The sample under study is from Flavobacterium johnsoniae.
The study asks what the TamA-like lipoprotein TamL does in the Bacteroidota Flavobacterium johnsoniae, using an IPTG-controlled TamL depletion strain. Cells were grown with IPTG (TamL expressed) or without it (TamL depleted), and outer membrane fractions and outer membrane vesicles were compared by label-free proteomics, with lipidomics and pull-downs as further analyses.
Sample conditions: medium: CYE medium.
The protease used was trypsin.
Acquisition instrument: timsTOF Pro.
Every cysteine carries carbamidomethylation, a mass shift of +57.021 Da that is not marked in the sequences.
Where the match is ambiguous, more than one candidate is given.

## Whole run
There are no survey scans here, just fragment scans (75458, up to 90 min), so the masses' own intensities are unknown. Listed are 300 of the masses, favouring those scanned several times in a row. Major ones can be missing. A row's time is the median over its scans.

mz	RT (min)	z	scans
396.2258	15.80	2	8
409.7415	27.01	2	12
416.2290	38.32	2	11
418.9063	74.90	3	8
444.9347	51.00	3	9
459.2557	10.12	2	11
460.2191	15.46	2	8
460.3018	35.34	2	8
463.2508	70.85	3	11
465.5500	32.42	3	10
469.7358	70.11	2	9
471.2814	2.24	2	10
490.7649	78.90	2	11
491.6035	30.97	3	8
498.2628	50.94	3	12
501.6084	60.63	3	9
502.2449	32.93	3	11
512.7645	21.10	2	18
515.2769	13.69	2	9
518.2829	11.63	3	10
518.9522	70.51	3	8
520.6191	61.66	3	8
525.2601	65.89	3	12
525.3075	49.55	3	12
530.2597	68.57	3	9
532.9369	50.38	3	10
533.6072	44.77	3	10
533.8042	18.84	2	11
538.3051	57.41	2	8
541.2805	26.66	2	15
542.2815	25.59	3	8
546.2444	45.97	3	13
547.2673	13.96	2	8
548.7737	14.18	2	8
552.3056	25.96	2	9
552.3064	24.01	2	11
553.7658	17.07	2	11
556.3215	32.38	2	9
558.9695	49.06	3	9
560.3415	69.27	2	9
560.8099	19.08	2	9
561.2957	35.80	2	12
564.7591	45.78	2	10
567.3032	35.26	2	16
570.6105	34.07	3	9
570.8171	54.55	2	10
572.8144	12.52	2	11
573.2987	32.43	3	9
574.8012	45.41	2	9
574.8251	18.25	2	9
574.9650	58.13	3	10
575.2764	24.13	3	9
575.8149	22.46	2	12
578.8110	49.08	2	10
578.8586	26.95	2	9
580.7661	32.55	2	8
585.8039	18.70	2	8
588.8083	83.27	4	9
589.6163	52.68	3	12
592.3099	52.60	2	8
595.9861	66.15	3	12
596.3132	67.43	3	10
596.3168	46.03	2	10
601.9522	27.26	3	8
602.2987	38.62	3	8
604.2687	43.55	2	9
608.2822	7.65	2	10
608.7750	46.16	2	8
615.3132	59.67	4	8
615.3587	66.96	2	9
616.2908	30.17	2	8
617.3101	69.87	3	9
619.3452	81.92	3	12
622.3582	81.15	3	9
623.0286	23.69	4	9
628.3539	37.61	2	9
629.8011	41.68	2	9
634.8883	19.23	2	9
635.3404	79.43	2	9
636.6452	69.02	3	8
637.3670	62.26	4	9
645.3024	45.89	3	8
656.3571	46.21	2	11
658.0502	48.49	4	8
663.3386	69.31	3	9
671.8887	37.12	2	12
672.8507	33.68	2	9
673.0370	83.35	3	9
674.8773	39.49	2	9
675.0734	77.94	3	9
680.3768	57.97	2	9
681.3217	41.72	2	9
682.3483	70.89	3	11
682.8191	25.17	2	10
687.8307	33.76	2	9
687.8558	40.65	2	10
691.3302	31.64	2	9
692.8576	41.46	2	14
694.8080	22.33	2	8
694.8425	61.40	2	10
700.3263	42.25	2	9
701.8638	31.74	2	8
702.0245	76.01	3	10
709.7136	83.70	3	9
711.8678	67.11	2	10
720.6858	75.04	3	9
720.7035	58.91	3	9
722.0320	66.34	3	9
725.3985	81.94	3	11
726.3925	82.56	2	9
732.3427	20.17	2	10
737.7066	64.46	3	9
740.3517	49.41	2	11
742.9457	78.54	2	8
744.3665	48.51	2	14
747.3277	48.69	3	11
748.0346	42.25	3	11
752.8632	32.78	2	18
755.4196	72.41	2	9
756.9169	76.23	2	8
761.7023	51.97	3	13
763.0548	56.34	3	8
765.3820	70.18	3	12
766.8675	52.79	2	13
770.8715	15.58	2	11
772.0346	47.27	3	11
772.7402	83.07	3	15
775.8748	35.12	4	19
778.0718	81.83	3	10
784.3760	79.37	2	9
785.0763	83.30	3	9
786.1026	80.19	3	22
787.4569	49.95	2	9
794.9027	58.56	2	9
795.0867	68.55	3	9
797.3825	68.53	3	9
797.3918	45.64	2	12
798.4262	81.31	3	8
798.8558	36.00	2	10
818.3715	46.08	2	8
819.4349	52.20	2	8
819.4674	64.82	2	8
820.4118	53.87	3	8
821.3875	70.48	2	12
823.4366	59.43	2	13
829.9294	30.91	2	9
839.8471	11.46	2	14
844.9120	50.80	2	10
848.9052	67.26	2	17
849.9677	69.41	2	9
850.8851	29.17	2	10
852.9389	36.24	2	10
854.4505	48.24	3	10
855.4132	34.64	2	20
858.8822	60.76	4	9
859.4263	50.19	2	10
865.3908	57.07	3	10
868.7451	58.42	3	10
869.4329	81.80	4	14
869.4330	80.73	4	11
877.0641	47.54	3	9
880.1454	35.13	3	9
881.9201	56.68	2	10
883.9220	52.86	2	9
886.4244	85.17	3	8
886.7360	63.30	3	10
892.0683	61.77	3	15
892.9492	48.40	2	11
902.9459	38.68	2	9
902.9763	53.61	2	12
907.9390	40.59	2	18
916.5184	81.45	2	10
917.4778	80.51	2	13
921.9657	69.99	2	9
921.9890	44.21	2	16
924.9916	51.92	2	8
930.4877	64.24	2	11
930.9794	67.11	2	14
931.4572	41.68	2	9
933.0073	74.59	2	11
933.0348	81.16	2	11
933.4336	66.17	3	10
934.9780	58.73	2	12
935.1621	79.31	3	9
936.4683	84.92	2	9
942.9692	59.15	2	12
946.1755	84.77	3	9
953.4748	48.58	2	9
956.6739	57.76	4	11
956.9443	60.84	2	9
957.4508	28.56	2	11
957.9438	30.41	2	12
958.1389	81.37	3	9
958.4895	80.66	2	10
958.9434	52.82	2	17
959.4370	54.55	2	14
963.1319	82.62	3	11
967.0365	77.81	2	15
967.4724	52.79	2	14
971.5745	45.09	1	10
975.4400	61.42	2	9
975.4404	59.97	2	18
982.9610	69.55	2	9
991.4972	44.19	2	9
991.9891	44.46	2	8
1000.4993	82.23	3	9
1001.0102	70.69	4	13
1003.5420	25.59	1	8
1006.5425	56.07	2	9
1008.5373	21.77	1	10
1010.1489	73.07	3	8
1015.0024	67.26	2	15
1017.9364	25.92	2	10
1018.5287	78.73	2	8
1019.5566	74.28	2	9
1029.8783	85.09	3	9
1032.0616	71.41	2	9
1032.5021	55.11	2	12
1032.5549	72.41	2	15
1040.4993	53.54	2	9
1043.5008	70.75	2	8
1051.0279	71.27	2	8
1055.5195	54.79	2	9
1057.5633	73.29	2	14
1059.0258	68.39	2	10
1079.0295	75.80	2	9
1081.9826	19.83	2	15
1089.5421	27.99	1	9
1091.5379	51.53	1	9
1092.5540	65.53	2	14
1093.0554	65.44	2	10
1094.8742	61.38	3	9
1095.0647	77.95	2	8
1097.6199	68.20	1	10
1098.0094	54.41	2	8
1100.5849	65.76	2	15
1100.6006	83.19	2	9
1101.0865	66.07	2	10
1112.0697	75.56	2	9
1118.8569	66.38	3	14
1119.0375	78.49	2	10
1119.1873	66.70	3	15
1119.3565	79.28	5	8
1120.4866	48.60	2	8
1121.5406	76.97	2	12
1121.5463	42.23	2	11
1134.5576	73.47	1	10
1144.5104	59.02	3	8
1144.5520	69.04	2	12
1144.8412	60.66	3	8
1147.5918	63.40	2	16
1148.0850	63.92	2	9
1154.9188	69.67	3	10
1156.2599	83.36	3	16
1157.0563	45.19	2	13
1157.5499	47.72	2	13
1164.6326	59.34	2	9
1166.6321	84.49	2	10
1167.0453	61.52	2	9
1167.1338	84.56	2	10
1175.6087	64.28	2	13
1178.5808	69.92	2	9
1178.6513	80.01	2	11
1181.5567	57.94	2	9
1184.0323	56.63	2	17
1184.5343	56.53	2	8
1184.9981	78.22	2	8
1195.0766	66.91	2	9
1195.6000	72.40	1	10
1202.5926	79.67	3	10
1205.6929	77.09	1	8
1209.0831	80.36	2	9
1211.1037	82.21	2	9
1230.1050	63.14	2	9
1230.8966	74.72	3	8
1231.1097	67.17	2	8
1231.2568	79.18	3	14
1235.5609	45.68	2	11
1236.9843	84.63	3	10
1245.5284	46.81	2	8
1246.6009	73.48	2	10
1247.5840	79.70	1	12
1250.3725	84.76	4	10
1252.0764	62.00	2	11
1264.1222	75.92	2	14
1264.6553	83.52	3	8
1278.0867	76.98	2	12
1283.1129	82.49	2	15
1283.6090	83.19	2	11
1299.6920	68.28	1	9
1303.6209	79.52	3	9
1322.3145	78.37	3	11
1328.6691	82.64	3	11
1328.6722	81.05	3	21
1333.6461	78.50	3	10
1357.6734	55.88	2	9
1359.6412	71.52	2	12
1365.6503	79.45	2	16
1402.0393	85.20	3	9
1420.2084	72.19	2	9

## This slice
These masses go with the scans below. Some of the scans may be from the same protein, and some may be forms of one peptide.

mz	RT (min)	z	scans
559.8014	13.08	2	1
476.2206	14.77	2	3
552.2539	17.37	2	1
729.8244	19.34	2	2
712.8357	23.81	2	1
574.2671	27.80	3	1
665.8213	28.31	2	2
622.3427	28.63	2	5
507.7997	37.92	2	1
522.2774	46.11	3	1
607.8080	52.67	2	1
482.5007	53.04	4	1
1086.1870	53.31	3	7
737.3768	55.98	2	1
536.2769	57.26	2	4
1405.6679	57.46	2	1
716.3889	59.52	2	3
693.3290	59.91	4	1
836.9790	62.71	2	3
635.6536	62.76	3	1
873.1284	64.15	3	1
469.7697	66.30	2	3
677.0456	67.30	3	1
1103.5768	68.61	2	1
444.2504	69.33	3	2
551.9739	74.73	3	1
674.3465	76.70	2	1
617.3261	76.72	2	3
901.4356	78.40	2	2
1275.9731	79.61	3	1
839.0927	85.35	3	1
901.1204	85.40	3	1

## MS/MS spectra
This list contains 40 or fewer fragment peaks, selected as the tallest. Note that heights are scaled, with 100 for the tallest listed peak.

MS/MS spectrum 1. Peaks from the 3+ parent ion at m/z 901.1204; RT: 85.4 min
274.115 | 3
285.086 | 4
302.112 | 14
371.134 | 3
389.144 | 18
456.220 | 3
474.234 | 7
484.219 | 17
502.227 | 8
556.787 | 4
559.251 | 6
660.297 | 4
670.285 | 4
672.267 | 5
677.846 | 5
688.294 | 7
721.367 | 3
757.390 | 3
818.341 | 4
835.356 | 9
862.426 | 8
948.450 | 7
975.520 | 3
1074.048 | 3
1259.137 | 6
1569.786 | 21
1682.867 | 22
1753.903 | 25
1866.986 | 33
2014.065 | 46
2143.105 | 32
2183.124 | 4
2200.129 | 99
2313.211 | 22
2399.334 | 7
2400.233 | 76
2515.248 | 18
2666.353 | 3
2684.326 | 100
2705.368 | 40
Ions assigned:
ion	m/z
a2	274.115
b2	302.112
b3-H2O	371.134
b3	389.144
a4	474.234
b4-H2O	484.219
b4	502.227
y10++	556.787
b5	559.251
a6	660.297
b6-H2O	670.285
y12++	677.846
b6	688.294
y13++	721.367
b7	835.356
y8	862.426
b8	948.450
y9	975.520
y15	1569.786
y16	1682.867
y17	1753.903
y18	1866.986
y19	2014.065
y20	2143.105
y21-NH3	2183.124
y21	2200.129
y22	2313.211
y23	2400.233
y24	2515.248
Putative IDs:
* WDSLGEFLALGASLEHLGQTLDNSK | 99%
From: Isocitrate dehydrogenase [NADP] (Fjoh_2181, A5FHV4)

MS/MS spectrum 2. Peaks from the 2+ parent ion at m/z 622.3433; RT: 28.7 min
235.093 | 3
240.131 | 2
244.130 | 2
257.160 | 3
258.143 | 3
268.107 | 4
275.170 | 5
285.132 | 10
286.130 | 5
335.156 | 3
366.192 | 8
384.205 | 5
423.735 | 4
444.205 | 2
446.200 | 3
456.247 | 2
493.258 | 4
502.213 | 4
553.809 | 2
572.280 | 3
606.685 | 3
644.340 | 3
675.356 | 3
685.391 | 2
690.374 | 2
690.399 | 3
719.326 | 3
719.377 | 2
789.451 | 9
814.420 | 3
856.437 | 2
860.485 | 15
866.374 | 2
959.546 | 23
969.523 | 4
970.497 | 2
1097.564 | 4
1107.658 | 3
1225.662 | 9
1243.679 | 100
Ions assigned:
ion	m/z
y2-H2O	257.160
y2-NH3	258.143
y2	275.170
b2	285.132
b3-H2O	366.192
b3	384.205
y10++	553.809
y6	690.374
y7	789.451
b8	856.437
y8	860.485
y9	959.546
b9	969.523
b10	1097.564
prec	1243.679
Putative IDs:
* HFVAVSTNIQK | 99%
From: Glucose-6-phosphate isomerase (pgi, A5FLZ7)

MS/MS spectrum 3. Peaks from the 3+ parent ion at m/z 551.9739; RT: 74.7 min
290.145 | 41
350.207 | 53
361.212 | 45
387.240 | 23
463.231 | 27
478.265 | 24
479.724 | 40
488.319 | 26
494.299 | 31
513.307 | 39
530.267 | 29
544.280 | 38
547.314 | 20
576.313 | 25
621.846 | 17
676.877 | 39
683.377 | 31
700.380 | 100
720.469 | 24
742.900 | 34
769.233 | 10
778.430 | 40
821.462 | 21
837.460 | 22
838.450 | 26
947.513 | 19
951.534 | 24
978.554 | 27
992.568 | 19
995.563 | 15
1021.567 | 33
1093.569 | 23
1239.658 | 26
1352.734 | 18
Ions assigned:
ion	m/z
int(FAA)	290.145
y3	361.212
int(AMLF)	463.231
b5-H2O	544.280
y12++	676.877
y6	700.380
y7	837.460
y9	1021.567
y11	1239.658
y12	1352.734
Putative IDs:
* VAMLFAALHPEIVDK | 90%
From: Pimeloyl-ACP methyl ester carboxylesterase (SAMN05444388_101213, A0A1M5G1D8)

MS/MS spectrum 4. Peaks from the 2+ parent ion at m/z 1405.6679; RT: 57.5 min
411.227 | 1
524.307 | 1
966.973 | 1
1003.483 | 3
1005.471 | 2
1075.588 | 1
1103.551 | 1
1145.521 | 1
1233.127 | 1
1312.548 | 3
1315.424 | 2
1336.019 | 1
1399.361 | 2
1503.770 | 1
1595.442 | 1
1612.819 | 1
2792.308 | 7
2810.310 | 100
Ions assigned:
ion	m/z
y3	411.227
y4	524.307
y8	1003.483
prec	2810.310
Putative IDs:
* QAFSTTNETNSQGQTIVYDNSLTYK | 60%
* anything else | 40%
From: TonB-linked outer membrane protein, SusC/RagA family (SAMN05444388_11728, A0A1M5VF23), if the peptide is right

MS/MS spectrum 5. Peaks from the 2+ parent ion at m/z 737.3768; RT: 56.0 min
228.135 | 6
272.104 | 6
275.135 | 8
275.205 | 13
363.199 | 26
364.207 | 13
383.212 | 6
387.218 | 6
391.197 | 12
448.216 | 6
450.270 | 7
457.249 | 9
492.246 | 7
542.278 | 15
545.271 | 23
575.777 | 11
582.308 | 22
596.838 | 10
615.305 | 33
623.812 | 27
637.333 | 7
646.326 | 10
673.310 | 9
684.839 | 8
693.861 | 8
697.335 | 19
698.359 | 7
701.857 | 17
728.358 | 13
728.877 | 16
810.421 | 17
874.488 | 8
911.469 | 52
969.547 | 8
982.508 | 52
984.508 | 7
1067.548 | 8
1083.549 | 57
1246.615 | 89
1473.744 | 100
Ions assigned:
ion	m/z
b3	228.135
y2	275.205
b4	391.197
b5	492.246
y9++	542.278
b6-H2O	545.271
y4	582.308
y10-NH3++	615.305
y10++	623.812
b7-H2O	646.326
y5	697.335
y12++	701.857
y6	810.421
y7	911.469
y8	982.508
y9	1083.549
y10	1246.615
prec	1473.744
Putative IDs:
* AGVYTATIDFCKK | 99%
From: Isocitrate dehydrogenase [NADP] (Fjoh_2181, A5FHV4)

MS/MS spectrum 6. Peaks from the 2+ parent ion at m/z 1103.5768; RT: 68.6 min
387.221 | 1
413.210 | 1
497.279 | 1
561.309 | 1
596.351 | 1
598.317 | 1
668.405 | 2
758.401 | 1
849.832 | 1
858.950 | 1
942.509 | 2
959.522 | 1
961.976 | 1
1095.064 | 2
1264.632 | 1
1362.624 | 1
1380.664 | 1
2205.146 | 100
Ions assigned:
ion	m/z
b9	942.509
prec-NH3++	1095.064
y11	1264.632
y12-NH3	1362.624
Putative IDs:
* SIVLAETLDEANDKFLANDK | 60%
* anything else | 40%
From: a variant or close relative of Isocitrate dehydrogenase [NADP] (Fjoh_2181, A5FHV4), if the peptide is right

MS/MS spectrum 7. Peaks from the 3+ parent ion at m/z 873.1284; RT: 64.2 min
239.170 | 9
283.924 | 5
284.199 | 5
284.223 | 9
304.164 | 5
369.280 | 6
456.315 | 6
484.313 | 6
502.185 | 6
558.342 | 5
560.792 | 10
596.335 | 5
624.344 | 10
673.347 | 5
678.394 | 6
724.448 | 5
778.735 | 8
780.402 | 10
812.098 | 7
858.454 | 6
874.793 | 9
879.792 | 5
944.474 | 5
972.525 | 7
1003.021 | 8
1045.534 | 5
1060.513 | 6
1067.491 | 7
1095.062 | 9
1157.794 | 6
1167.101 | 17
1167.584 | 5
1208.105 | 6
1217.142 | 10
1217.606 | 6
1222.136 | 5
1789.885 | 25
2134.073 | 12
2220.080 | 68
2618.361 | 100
Ions assigned:
ion	m/z
b3	284.199
b5	484.313
y5	558.342
y8	858.454
b18++	972.525
y21++	1167.101
y22-NH3++	1208.105
y16	1789.885
y20	2220.080
Putative IDs:
* AIVLSETLDQANDKFLANDKSPAR picked at isotope +1 | 90%
From: Isocitrate dehydrogenase [NADP] (Fjoh_2181, A5FHV4)

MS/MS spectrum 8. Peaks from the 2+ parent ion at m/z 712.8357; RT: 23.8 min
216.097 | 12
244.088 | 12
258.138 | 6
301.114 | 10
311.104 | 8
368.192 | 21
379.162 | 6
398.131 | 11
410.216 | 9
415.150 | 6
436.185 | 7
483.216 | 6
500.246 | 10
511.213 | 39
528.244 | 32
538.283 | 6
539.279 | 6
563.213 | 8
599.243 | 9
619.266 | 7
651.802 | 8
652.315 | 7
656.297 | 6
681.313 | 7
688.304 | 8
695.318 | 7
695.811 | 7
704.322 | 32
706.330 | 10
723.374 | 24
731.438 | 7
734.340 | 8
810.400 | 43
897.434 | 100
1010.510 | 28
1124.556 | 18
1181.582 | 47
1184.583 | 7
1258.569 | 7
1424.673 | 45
Ions assigned:
ion	m/z
a2	216.097
b3	301.114
b4-NH3	398.131
b4	415.150
int(SANY)	436.185
a5	500.246
b5-NH3	511.213
b5	528.244
y4	538.283
prec-NH3++	704.322
y6-NH3	706.330
y6	723.374
y7	810.400
y8	897.434
y9	1010.510
y10	1124.556
y11	1181.582
prec	1424.673
Putative IDs:
* NEGNLSSANYVEK | 99%
From: TonB-linked outer membrane protein, SusC/RagA family (SAMN05444388_11728, A0A1M5VF23)

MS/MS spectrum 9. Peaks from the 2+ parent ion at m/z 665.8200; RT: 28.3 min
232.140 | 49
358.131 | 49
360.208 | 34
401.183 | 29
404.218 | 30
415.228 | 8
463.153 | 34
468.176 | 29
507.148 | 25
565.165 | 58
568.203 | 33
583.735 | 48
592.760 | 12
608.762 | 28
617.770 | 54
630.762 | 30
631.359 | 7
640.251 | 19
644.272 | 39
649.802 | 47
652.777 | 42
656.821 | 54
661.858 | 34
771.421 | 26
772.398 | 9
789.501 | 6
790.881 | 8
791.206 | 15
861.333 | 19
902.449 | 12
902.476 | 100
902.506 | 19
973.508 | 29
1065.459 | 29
Ions assigned:
ion	m/z
y2	232.140
b4	358.131
prec-H2O++	656.821
y9	902.476
y10	973.508
Putative IDs:
* ADGNANSAGIDLGR | 60%
* anything else | 40%
From: TonB-linked outer membrane protein, SusC/RagA family (SAMN05444388_11728, A0A1M5VF23), if the peptide is right

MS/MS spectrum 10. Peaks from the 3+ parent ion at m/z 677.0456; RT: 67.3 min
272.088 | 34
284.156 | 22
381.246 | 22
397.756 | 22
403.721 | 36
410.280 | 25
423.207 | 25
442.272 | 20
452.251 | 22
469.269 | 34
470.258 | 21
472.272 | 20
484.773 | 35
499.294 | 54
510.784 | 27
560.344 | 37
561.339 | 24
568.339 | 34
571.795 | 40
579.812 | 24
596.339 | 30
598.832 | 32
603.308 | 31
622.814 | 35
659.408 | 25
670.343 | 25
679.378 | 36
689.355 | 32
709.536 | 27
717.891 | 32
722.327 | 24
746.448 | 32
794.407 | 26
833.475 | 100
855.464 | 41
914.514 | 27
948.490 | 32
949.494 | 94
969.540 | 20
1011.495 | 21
Ions assigned:
ion	m/z
int(PLKA)	410.280
b5-H2O	452.251
b5	470.258
b10++	484.773
y5	560.344
int(PLKAGE)	596.339
b12++	598.832
y6	659.408
y7	746.448
y8	833.475
b9	855.464
y9	948.490
Putative IDs:
* ASTPLKAGEIIDSSVLSVNK | 90%
From: Isocitrate dehydrogenase [NADP] (Fjoh_2181, A5FHV4)

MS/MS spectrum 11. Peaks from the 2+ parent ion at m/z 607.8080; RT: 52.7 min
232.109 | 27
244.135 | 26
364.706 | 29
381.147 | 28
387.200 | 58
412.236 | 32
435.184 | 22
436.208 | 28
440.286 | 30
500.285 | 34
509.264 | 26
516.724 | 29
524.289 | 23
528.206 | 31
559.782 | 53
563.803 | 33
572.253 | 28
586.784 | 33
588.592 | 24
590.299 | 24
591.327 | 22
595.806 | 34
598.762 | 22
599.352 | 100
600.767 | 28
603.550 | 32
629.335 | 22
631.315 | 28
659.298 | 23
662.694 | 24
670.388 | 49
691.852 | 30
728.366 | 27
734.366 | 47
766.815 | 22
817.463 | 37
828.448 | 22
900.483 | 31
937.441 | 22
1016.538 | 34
Ions assigned:
ion	m/z
b4-NH3	381.147
y3	387.200
y4	500.285
b5-NH3	528.206
y5	599.352
y6	670.388
y7	817.463
y8	900.483
Putative IDs:
* AQDT[Dehydrated]FAVIPDR | 85%
* AQD[Dehydrated]TFAVIPDR | 5%
Same sequence; the site is what is uncertain.
From: Isocitrate dehydrogenase [NADP] (Fjoh_2181, A5FHV4)

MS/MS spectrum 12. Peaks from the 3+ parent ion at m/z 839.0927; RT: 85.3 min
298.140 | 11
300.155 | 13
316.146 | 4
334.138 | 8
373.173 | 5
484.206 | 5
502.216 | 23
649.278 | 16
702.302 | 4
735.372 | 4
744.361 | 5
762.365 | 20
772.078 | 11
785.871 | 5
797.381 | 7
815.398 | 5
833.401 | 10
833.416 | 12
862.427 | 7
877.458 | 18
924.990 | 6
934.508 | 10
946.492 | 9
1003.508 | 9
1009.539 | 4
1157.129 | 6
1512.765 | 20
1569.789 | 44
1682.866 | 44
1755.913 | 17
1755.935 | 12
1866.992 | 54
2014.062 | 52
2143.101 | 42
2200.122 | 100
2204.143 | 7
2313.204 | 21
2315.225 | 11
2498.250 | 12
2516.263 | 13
Compared with scan 1, the neutral mass is about 186.08 Da lighter. Recurring here: scan 1's y8, y15, y16, y18, y19, y20, y21 and y22. Moved by the same mass: that scan's b4 to 316.146 (b3 here), b5 to 373.173 (b4 here), b6 to 502.216 (b5 here), b7 to 649.278 (b6 here), b8 to 762.365 (b7 here).
Ions assigned:
ion	m/z
b3-H2O	298.140
int(LGE)	300.155
b3	316.146
int(GEF)	334.138
b4	373.173
b5-H2O	484.206
b5	502.216
b6	649.278
b7-H2O	744.361
b7	762.365
b8-H2O	815.398
b8	833.401
prec-NH3+++	833.416
y8	862.427
y17++	877.458
y18-H2O++	924.990
b9	946.492
b10	1003.508
y14	1512.765
y15	1569.789
y16	1682.866
y18	1866.992
y19	2014.062
y20	2143.101
y21	2200.122
y22	2313.204
Putative IDs:
* DSLGEFLALGASLEHLGQTLDNSK | 90%
From: Isocitrate dehydrogenase [NADP] (Fjoh_2181, A5FHV4)

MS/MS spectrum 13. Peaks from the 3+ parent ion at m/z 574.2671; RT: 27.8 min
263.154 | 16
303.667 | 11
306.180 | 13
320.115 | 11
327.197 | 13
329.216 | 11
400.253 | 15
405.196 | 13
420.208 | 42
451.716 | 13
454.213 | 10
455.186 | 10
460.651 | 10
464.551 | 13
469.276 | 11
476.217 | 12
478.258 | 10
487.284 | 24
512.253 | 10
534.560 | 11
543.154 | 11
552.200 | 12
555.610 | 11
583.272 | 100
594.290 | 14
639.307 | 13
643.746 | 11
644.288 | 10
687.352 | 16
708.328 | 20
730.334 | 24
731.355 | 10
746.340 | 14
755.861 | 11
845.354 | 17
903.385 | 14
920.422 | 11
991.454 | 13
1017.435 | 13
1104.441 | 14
Ions assigned:
ion	m/z
b3	329.216
b4	400.253
y4	420.208
b5-H2O	469.276
b5	487.284
y5	583.272
b7-H2O	687.352
y6	730.334
y7	845.354
b10	991.454
Putative IDs:
* TKVASMSNGDFYGSEK | 90%
From: Isocitrate dehydrogenase [NADP] (Fjoh_2181, A5FHV4)

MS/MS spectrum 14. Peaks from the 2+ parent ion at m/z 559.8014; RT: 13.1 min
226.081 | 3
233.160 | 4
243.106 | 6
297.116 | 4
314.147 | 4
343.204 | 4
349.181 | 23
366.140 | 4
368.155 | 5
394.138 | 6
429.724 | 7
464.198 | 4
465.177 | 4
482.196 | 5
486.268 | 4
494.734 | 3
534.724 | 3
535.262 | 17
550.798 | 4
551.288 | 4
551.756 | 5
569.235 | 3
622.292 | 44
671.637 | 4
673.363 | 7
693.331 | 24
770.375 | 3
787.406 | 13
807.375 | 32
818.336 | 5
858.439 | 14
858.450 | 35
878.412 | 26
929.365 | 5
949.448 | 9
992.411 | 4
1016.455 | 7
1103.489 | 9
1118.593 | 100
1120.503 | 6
Ions assigned:
ion	m/z
y3	343.204
y8++	429.724
y9++	486.268
prec-H2O++	550.798
prec-NH3++	551.288
y6	673.363
y7-NH3	770.375
y7	787.406
y8	858.439
prec	1118.593
Putative IDs:
* FLANDKSPAR | 90%
From: Isocitrate dehydrogenase [NADP] (Fjoh_2181, A5FHV4)

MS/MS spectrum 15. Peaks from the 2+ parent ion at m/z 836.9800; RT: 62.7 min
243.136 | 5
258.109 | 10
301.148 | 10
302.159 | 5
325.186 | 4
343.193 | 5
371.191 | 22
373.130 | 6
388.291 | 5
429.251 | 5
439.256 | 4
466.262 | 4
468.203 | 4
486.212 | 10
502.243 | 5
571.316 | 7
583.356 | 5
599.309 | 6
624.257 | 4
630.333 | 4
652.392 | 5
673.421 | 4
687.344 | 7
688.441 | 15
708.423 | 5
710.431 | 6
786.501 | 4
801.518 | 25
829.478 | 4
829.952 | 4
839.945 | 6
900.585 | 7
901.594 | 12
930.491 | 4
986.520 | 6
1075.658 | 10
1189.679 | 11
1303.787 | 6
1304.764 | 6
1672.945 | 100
Ions assigned:
ion	m/z
b3	258.109
int(SVN)	301.148
b4	371.191
y3	388.291
b5-H2O	466.262
b6	599.309
y6	688.441
y13++	708.423
y7	801.518
y8	900.585
y11	1189.679
prec	1672.945
Putative IDs:
* AGEIIDSSVLSVNKLK | 99%
From: Isocitrate dehydrogenase [NADP] (Fjoh_2181, A5FHV4)

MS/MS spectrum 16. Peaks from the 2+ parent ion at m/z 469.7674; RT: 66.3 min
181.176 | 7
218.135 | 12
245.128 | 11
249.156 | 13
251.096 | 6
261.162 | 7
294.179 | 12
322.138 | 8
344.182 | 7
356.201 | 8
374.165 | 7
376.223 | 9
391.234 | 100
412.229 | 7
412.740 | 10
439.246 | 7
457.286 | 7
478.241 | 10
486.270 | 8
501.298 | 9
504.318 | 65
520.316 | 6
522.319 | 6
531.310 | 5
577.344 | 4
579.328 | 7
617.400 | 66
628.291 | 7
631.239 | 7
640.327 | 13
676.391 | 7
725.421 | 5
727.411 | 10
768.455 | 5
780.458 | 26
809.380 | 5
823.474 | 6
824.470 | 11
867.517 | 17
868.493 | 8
Ions assigned:
ion	m/z
int(PF)	245.128
y2	294.179
b3	322.138
y3	391.234
y4	504.318
y5	617.400
y6	780.458
Putative IDs:
* ASYLLPFK | 90%
From: Glucose-6-phosphate isomerase (pgi, A5FLZ7)

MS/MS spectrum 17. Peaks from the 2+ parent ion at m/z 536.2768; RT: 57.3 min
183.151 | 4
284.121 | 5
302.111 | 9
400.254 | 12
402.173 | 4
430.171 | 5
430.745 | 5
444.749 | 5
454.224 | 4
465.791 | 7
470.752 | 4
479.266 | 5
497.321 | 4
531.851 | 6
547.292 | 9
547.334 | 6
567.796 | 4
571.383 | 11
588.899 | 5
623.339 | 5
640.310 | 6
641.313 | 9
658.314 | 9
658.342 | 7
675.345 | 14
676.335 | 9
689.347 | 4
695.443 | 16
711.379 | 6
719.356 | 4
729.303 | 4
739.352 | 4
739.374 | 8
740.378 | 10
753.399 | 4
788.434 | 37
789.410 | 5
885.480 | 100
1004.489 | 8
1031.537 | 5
Ions assigned:
ion	m/z
b3	284.121
int(DW)	302.111
int(QDW)	430.171
y4	547.292
int(PIQDW)	640.310
y5-NH3	658.314
y5	675.345
int(PIQDWV)	739.374
y6	788.434
y7	885.480
Putative IDs:
* DAPIQDWVK | 99%
From: Isocitrate dehydrogenase [NADP] (Fjoh_2181, A5FHV4)
Likely interfering peptide: KVTAPVVKPAVIEPITEIKEENAAK (5+, m/z 535.71): b4 400.254, b7 695.443, y7 789.410, y9 1031.537

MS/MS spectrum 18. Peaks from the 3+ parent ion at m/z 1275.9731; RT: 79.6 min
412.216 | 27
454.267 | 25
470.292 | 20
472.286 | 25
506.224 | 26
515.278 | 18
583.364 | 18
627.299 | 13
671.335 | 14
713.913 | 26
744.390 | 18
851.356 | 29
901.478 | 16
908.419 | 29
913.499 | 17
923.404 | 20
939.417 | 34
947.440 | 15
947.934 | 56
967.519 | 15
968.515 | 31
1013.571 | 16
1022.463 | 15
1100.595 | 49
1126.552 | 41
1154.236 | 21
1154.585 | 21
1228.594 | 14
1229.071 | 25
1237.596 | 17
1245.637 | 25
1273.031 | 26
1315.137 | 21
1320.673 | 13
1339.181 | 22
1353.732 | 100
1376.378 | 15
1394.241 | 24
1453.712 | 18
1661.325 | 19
Ions assigned:
ion	m/z
y4-H2O	454.267
b4	506.224
y7	744.390
b7-NH3	851.356
b8	939.417
y21++	967.519
y10	1013.571
b9-H2O	1022.463
y11	1100.595
y14	1353.732
Putative IDs:
* IDNYQYAATLLADYNYPIAGGNAPGVSLGVASNPDLK | 60%
* anything else | 40%
From: TonB-linked outer membrane protein, SusC/RagA family (SAMN05444388_11728, A0A1M5VF23), if the peptide is right

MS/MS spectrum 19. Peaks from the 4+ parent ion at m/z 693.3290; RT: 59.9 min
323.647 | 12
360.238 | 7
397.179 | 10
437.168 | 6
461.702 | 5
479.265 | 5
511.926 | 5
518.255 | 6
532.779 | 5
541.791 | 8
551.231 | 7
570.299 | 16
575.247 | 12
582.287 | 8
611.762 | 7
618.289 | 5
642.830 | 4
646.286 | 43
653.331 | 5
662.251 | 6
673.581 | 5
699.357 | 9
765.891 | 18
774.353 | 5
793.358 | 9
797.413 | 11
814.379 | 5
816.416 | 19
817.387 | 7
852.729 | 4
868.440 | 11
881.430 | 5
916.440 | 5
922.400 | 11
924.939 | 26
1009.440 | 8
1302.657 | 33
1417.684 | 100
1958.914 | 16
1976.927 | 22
Ions assigned:
ion	m/z
y3	360.238
int(DYGT)	437.168
y10-H2O++	532.779
y10++	541.791
y11++	570.299
b6	575.247
b7-CH4SO	582.287
a7	618.289
y12-H2O++	642.830
b7	646.286
y14++	765.891
b8	793.358
y7	797.413
y15++	816.416
y8	868.440
b9	922.400
b10	1009.440
y12	1302.657
y13	1417.684
y18-H2O	1958.914
y18	1976.927
Putative IDs:
* IEGAGM[Oxidation]AFESETIDYGTIAHNADGKR picked at isotope +1 | 90%
From: DUF1573 domain-containing protein (Fjoh_1722, A5FJ62)

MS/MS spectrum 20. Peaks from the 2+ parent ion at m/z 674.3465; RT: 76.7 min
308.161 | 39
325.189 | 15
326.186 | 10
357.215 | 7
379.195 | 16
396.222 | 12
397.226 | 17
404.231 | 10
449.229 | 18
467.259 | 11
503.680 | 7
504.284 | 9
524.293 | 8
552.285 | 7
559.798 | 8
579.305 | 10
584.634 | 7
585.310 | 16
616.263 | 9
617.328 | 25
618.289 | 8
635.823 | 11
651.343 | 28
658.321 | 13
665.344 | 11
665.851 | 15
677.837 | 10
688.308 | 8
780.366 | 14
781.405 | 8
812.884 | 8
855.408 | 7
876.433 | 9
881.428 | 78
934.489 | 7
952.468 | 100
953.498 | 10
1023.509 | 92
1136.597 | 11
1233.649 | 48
Ions assigned:
ion	m/z
b3-NH3	308.161
b3	325.189
int(IAAT)	357.215
b4-NH3	379.195
b4	396.222
b5	467.259
y4	504.284
y10-H2O++	559.798
y11++	617.328
y5	651.343
prec-H2O++	665.344
prec-H2O++ isotope	665.851
y7	881.428
y8	952.468
y9	1023.509
y10	1136.597
y11	1233.649
Putative IDs:
* NPIAATEFTLDR | 99%
From: Isocitrate dehydrogenase [NADP] (Fjoh_2181, A5FHV4)

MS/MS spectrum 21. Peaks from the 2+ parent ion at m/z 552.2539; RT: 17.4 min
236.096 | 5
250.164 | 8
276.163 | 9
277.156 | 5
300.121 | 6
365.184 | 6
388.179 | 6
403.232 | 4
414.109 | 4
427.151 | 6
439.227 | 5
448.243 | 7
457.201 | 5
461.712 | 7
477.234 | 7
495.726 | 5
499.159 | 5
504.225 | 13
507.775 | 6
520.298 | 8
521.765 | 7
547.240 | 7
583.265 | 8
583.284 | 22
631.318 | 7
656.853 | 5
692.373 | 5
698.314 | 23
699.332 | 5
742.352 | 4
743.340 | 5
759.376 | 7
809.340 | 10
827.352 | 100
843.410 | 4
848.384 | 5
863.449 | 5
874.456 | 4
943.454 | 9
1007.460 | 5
Ions assigned:
ion	m/z
y2	276.163
b2	277.156
y3	439.227
y8-H2O++	461.712
y5	583.284
y6	698.314
y7-H2O	809.340
y7	827.352
Putative IDs:
* YIEDGSYTR | 99%
From: TonB-linked outer membrane protein, SusC/RagA family (SAMN05444388_11728, A0A1M5VF23)

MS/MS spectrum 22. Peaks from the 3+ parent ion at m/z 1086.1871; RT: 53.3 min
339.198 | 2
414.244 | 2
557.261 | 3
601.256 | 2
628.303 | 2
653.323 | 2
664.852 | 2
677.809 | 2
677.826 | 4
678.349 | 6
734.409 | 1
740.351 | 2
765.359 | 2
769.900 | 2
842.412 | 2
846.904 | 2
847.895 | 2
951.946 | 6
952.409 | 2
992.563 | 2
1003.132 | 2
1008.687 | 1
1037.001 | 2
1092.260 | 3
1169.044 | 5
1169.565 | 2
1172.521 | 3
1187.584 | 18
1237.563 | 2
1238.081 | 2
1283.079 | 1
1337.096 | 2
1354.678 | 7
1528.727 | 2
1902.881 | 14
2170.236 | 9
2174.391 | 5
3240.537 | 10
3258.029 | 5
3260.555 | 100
Ions assigned:
ion	m/z
b12++	628.303
y16++	951.946
y10-H2O	1169.565
y10	1187.584
b13	1354.678
y13	1528.727
y16	1902.881
Putative IDs:
* AAIAELQSHGYNVPNYPEDPQNDSEKEIK | 60%
* anything else | 40%
From: Isocitrate dehydrogenase [NADP] (Fjoh_2181, A5FHV4), if the peptide is right

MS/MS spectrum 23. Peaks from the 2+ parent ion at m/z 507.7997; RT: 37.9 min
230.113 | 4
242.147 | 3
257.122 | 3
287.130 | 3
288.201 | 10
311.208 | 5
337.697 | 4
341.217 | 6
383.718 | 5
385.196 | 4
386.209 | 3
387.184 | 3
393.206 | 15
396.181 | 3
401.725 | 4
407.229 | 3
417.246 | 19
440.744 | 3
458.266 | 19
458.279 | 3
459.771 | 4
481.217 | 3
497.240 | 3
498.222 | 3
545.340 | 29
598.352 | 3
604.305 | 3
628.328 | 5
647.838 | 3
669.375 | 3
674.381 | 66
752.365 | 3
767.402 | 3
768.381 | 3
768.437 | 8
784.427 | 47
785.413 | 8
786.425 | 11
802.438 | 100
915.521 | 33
Ions assigned:
ion	m/z
y2	288.201
y5++	337.697
b3	341.217
int(EKE)	387.184
y3	417.246
y4	545.340
b5	598.352
y5	674.381
Putative IDs:
* INIEKEIR | 90%
From: Metal-dependent HD superfamily phosphohydrolase (BKM63_23030, A0A1J7CDU0)

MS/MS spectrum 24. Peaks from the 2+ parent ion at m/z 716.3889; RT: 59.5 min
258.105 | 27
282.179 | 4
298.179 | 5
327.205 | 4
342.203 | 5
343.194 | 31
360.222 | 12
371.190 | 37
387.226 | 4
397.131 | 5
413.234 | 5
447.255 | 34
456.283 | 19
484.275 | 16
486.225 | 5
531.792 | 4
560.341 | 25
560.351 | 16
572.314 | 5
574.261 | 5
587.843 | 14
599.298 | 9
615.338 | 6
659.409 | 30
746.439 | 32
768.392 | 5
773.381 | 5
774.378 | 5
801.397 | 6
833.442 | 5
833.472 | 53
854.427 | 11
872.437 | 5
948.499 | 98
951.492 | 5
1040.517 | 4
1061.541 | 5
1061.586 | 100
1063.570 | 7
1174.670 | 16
Relative to scan 15, the neutral mass is about 241.18 Da lighter. The peaks in common include scan 15's b3, b4 and b6. Shifted by that mass, divided by the ion's charge: that scan's y6 to 447.255 (y4 here), y7 to 560.341 (y5 here), y8 to 659.409 (y6 here), y11 to 948.499 (y9 here), y13++ to 587.843 (y11++ here).
Ions assigned:
ion	m/z
b3	258.105
int(IID)	342.203
y3-NH3	343.194
y3	360.222
b4	371.190
int(SSVL)	387.226
y4	447.255
a5	456.283
b5	484.275
y5	560.341
y11++	587.843
b6	599.298
y6	659.409
y7	746.439
y8	833.472
b9-H2O	854.427
b9	872.437
y9	948.499
y10	1061.586
y11	1174.670
Putative IDs:
* AGEIIDSSVLSVNK | 99%
From: Isocitrate dehydrogenase [NADP] (Fjoh_2181, A5FHV4)

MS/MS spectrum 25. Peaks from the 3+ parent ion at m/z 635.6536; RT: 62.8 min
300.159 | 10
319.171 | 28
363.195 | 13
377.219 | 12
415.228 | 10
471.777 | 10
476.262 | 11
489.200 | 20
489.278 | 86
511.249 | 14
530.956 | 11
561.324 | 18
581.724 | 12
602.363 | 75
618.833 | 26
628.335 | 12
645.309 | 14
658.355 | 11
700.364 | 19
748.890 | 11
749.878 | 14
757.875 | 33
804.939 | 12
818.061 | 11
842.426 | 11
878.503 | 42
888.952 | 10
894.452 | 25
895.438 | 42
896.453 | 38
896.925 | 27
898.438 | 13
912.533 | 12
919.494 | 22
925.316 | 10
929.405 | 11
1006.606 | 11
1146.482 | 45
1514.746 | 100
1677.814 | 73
Ions assigned:
ion	m/z
y3	319.171
b4-NH3	489.200
y5	489.278
y10++	561.324
y6	602.363
y11++	618.833
y12++	700.364
y13++	757.875
y8	878.503
y9	1006.606
y13	1514.746
y14	1677.814
Putative IDs:
* INYDYDDKYLLAVSGR | 99%
From: TonB-linked outer membrane protein, SusC/RagA family (SAMN05444388_11728, A0A1M5VF23)

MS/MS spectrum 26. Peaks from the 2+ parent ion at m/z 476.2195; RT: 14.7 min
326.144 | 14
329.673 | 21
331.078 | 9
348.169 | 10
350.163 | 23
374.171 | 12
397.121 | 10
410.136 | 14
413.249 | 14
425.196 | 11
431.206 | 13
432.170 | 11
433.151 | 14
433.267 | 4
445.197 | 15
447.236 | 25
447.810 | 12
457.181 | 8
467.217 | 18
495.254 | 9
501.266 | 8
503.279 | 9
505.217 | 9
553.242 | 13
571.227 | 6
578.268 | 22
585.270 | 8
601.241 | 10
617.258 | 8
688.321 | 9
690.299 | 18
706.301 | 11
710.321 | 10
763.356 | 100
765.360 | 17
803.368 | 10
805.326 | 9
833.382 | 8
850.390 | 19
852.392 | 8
Ions assigned:
ion	m/z
b4	374.171
int(MWN)	432.170
y3	447.236
prec-H2O++	467.217
b5	505.217
y4	578.268
y6	763.356
b7	805.326
y7	850.390
Putative IDs:
* TSGQMWNK | 99%
From: Isocitrate dehydrogenase [NADP] (Fjoh_2181, A5FHV4)

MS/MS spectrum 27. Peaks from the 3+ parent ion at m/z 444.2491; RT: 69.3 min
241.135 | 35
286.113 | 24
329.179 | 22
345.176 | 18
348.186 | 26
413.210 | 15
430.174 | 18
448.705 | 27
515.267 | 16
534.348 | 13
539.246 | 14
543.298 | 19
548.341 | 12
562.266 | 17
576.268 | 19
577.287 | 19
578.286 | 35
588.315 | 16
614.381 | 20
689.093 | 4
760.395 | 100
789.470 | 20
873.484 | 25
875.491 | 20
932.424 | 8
Ions assigned:
ion	m/z
b4	345.176
y3	413.210
y4	576.268
y6	760.395
y7	873.484
Putative IDs:
* SLGSLIALYEHK | 90%
From: Glucose-6-phosphate isomerase (pgi, A5FLZ7)

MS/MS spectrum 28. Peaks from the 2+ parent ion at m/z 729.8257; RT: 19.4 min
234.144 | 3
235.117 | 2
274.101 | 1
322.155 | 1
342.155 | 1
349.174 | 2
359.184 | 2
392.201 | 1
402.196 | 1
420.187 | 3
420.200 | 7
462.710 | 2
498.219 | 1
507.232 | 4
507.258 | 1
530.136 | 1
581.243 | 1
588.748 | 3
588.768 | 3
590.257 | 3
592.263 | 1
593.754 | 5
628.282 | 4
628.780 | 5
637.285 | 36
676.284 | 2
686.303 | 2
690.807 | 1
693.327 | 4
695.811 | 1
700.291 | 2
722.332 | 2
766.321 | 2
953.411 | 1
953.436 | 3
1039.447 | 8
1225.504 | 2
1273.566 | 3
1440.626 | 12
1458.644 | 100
Ions assigned:
ion	m/z
y2	234.144
y3	349.174
b4-H2O	402.196
b4	420.200
b5	507.232
y11++	588.768
y12-H2O++	628.282
y12-NH3++	628.780
y12++	637.285
y6-NH3	676.284
y6	693.327
b8	766.321
b10	1039.447
b12	1225.504
y12	1273.566
prec	1458.644
Putative IDs:
* ANPHSMGAWSADSK | 99%
From: Isocitrate dehydrogenase [NADP] (Fjoh_2181, A5FHV4)

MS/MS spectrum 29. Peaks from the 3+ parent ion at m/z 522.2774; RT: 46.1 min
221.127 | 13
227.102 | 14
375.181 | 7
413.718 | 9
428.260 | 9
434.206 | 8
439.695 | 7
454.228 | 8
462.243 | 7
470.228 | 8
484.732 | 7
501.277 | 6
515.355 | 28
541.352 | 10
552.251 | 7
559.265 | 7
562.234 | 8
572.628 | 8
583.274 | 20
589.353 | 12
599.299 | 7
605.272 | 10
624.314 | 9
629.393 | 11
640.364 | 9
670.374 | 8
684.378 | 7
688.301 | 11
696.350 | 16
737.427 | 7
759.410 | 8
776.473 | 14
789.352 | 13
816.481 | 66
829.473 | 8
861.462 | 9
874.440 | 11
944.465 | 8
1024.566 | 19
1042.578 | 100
Ions assigned:
ion	m/z
b3	375.181
b4-H2O	454.228
y5	515.355
b10-H2O++	552.251
b5	559.265
y6	629.393
b6	688.301
y7	776.473
b7	789.352
Putative IDs:
* AM[Oxidation]RPSETFNAIIAK | 90%
From: Isocitrate dehydrogenase [NADP] (Fjoh_2181, A5FHV4)

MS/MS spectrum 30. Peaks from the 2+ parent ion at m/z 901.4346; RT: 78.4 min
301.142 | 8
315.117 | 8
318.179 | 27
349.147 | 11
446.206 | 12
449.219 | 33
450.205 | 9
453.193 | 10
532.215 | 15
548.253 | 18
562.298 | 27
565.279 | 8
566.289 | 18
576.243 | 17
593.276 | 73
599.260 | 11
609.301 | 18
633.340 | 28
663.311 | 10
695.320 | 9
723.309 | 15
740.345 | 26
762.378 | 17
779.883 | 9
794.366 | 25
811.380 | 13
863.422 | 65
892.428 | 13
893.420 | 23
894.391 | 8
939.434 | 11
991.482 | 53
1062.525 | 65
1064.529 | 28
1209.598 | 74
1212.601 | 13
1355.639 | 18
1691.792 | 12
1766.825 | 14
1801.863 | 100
Ions assigned:
ion	m/z
y3	318.179
b4	446.206
y4	449.219
y5	562.298
a5	565.279
b5-NH3	576.243
b5	593.276
y6	633.340
b6-NH3	723.309
b6	740.345
y7	762.378
b7-NH3	794.366
b7	811.380
y8	863.422
prec-H2O++	892.428
b8	939.434
y9	991.482
y10	1062.525
y11	1209.598
prec	1801.863
Putative IDs:
* LMSNFFAQTEALMNGK | 99%
From: Glucose-6-phosphate isomerase (pgi, A5FLZ7)

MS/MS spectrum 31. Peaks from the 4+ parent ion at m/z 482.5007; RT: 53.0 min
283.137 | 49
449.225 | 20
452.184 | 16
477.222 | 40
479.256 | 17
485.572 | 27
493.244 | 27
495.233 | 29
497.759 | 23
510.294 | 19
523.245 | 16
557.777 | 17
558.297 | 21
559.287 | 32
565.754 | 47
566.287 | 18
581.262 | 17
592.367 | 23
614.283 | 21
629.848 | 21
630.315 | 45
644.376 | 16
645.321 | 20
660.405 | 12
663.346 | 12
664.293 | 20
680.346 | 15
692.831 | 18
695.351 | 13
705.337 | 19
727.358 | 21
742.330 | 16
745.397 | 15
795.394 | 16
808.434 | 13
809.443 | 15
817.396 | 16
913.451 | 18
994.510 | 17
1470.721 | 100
Ions assigned:
ion	m/z
int(PNA)	283.137
int(PNAGH)	477.222
y8++	497.759
y9-NH3++	557.777
y5	558.297
y9++	566.287
y11++	630.315
y6	695.351
y13-NH3++	727.358
y7	808.434
y8	994.510
y13	1470.721
Putative IDs:
* LETIPNAGHWLHAENPK | 90%
From: Pimeloyl-ACP methyl ester carboxylesterase (SAMN05444388_101213, A0A1M5G1D8)

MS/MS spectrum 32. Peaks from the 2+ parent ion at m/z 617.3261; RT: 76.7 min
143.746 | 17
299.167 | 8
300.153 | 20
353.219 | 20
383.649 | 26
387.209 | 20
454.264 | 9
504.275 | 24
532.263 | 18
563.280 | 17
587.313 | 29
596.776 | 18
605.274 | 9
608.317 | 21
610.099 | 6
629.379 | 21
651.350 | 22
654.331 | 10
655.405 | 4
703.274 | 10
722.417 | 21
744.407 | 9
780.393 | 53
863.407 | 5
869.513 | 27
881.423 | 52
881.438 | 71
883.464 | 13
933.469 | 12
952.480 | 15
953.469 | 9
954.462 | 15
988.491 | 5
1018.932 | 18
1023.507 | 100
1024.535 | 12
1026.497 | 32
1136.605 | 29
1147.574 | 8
Against scan 20, the neutral mass is about 114.04 Da lighter. The peaks in common include that scan's y4, y5, y7, y8, y9 and y10. Moved by the same mass: scan 20's b5 to 353.219 (b4 here).
Ions assigned:
ion	m/z
b4	353.219
b5	454.264
y4	504.275
prec-H2O++	608.317
y5	651.350
y6	780.393
y7	881.438
y8	952.480
y9	1023.507
y10	1136.605
Putative IDs:
* PIAATEFTLDR | 99%
From: Isocitrate dehydrogenase [NADP] (Fjoh_2181, A5FHV4)

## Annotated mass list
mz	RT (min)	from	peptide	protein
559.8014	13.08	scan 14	FLANDKSPAR	Isocitrate dehydrogenase [NADP] (A5FHV4)
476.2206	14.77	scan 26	TSGQMWNK	Isocitrate dehydrogenase [NADP] (A5FHV4)
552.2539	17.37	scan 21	YIEDGSYTR	TonB-linked outer membrane protein, SusC/RagA family (A0A1M5VF23)
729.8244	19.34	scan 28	ANPHSMGAWSADSK	Isocitrate dehydrogenase [NADP] (A5FHV4)
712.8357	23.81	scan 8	NEGNLSSANYVEK	TonB-linked outer membrane protein, SusC/RagA family (A0A1M5VF23)
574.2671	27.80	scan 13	TKVASMSNGDFYGSEK	Isocitrate dehydrogenase [NADP] (A5FHV4)
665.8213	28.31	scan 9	ADGNANSAGIDLGR (uncertain)	TonB-linked outer membrane protein, SusC/RagA family (A0A1M5VF23), if the peptide is right
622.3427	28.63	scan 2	HFVAVSTNIQK	pgi
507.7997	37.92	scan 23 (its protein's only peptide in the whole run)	INIEKEIR	Metal-dependent HD superfamily phosphohydrolase (A0A1J7CDU0) (rests on one peptide)
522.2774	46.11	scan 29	AM[Oxidation]RPSETFNAIIAK	Isocitrate dehydrogenase [NADP] (A5FHV4)
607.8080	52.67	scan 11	AQDT[Dehydrated]FAVIPDR (site uncertain)	Isocitrate dehydrogenase [NADP] (A5FHV4)
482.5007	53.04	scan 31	LETIPNAGHWLHAENPK	Pimeloyl-ACP methyl ester carboxylesterase (A0A1M5G1D8)
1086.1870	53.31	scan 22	AAIAELQSHGYNVPNYPEDPQNDSEKEIK (uncertain)	Isocitrate dehydrogenase [NADP] (A5FHV4), if the peptide is right
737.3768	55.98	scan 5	AGVYTATIDFCKK	Isocitrate dehydrogenase [NADP] (A5FHV4)
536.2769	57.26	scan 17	DAPIQDWVK	Isocitrate dehydrogenase [NADP] (A5FHV4)
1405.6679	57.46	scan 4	QAFSTTNETNSQGQTIVYDNSLTYK (uncertain)	TonB-linked outer membrane protein, SusC/RagA family (A0A1M5VF23), if the peptide is right
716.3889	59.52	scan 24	AGEIIDSSVLSVNK	Isocitrate dehydrogenase [NADP] (A5FHV4)
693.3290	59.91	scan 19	IEGAGM[Oxidation]AFESETIDYGTIAHNADGKR picked at isotope +1	DUF1573 domain-containing protein (A5FJ62)
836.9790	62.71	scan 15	AGEIIDSSVLSVNKLK	Isocitrate dehydrogenase [NADP] (A5FHV4)
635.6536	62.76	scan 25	INYDYDDKYLLAVSGR	TonB-linked outer membrane protein, SusC/RagA family (A0A1M5VF23)
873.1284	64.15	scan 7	AIVLSETLDQANDKFLANDKSPAR picked at isotope +1	Isocitrate dehydrogenase [NADP] (A5FHV4)
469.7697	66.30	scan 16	ASYLLPFK	pgi
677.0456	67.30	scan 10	ASTPLKAGEIIDSSVLSVNK	Isocitrate dehydrogenase [NADP] (A5FHV4)
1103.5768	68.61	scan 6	SIVLAETLDEANDKFLANDK (uncertain)	a variant or close relative of Isocitrate dehydrogenase [NADP] (A5FHV4), if the peptide is right
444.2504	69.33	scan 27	SLGSLIALYEHK	pgi
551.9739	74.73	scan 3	VAMLFAALHPEIVDK	Pimeloyl-ACP methyl ester carboxylesterase (A0A1M5G1D8)
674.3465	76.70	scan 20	NPIAATEFTLDR	Isocitrate dehydrogenase [NADP] (A5FHV4)
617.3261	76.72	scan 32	PIAATEFTLDR	Isocitrate dehydrogenase [NADP] (A5FHV4)
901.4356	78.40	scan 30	LMSNFFAQTEALMNGK	pgi
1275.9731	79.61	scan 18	IDNYQYAATLLADYNYPIAGGNAPGVSLGVASNPDLK (uncertain)	TonB-linked outer membrane protein, SusC/RagA family (A0A1M5VF23), if the peptide is right
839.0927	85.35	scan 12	DSLGEFLALGASLEHLGQTLDNSK	Isocitrate dehydrogenase [NADP] (A5FHV4)
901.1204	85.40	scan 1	WDSLGEFLALGASLEHLGQTLDNSK	Isocitrate dehydrogenase [NADP] (A5FHV4)

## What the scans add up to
- Scans 1, 5, 7, 10, 11, 12, 13, 14, 15, 17, 20, 24, 26, 28, 29 and 32: 16 peptides of Isocitrate dehydrogenase [NADP] (Fjoh_2181, A5FHV4). These scans cover residues 158-187, 213-234, 358-365, 369-379, 382-394, 462-470, 519-530, 600-648 and 725-738 of its 740 residues. Scans 6 and 22 may belong here too.
- Scans 2, 16, 27 and 30: 4 peptides of Glucose-6-phosphate isomerase (pgi, A5FLZ7). These scans cover residues 239-249, 420-435, 454-461 and 481-492 of its 547 residues.
- Scans 3 and 31: 2 peptides of Pimeloyl-ACP methyl ester carboxylesterase (SAMN05444388_101213, A0A1M5G1D8). These scans cover residues 89-103 and 226-242 of its 254 residues.
- Scans 8, 21 and 25: 3 peptides of TonB-linked outer membrane protein, SusC/RagA family (SAMN05444388_11728, A0A1M5VF23). These scans cover residues 528-540, 548-563 and 919-927 of its 1002 residues. Scans 4, 9 and 18 may belong here too.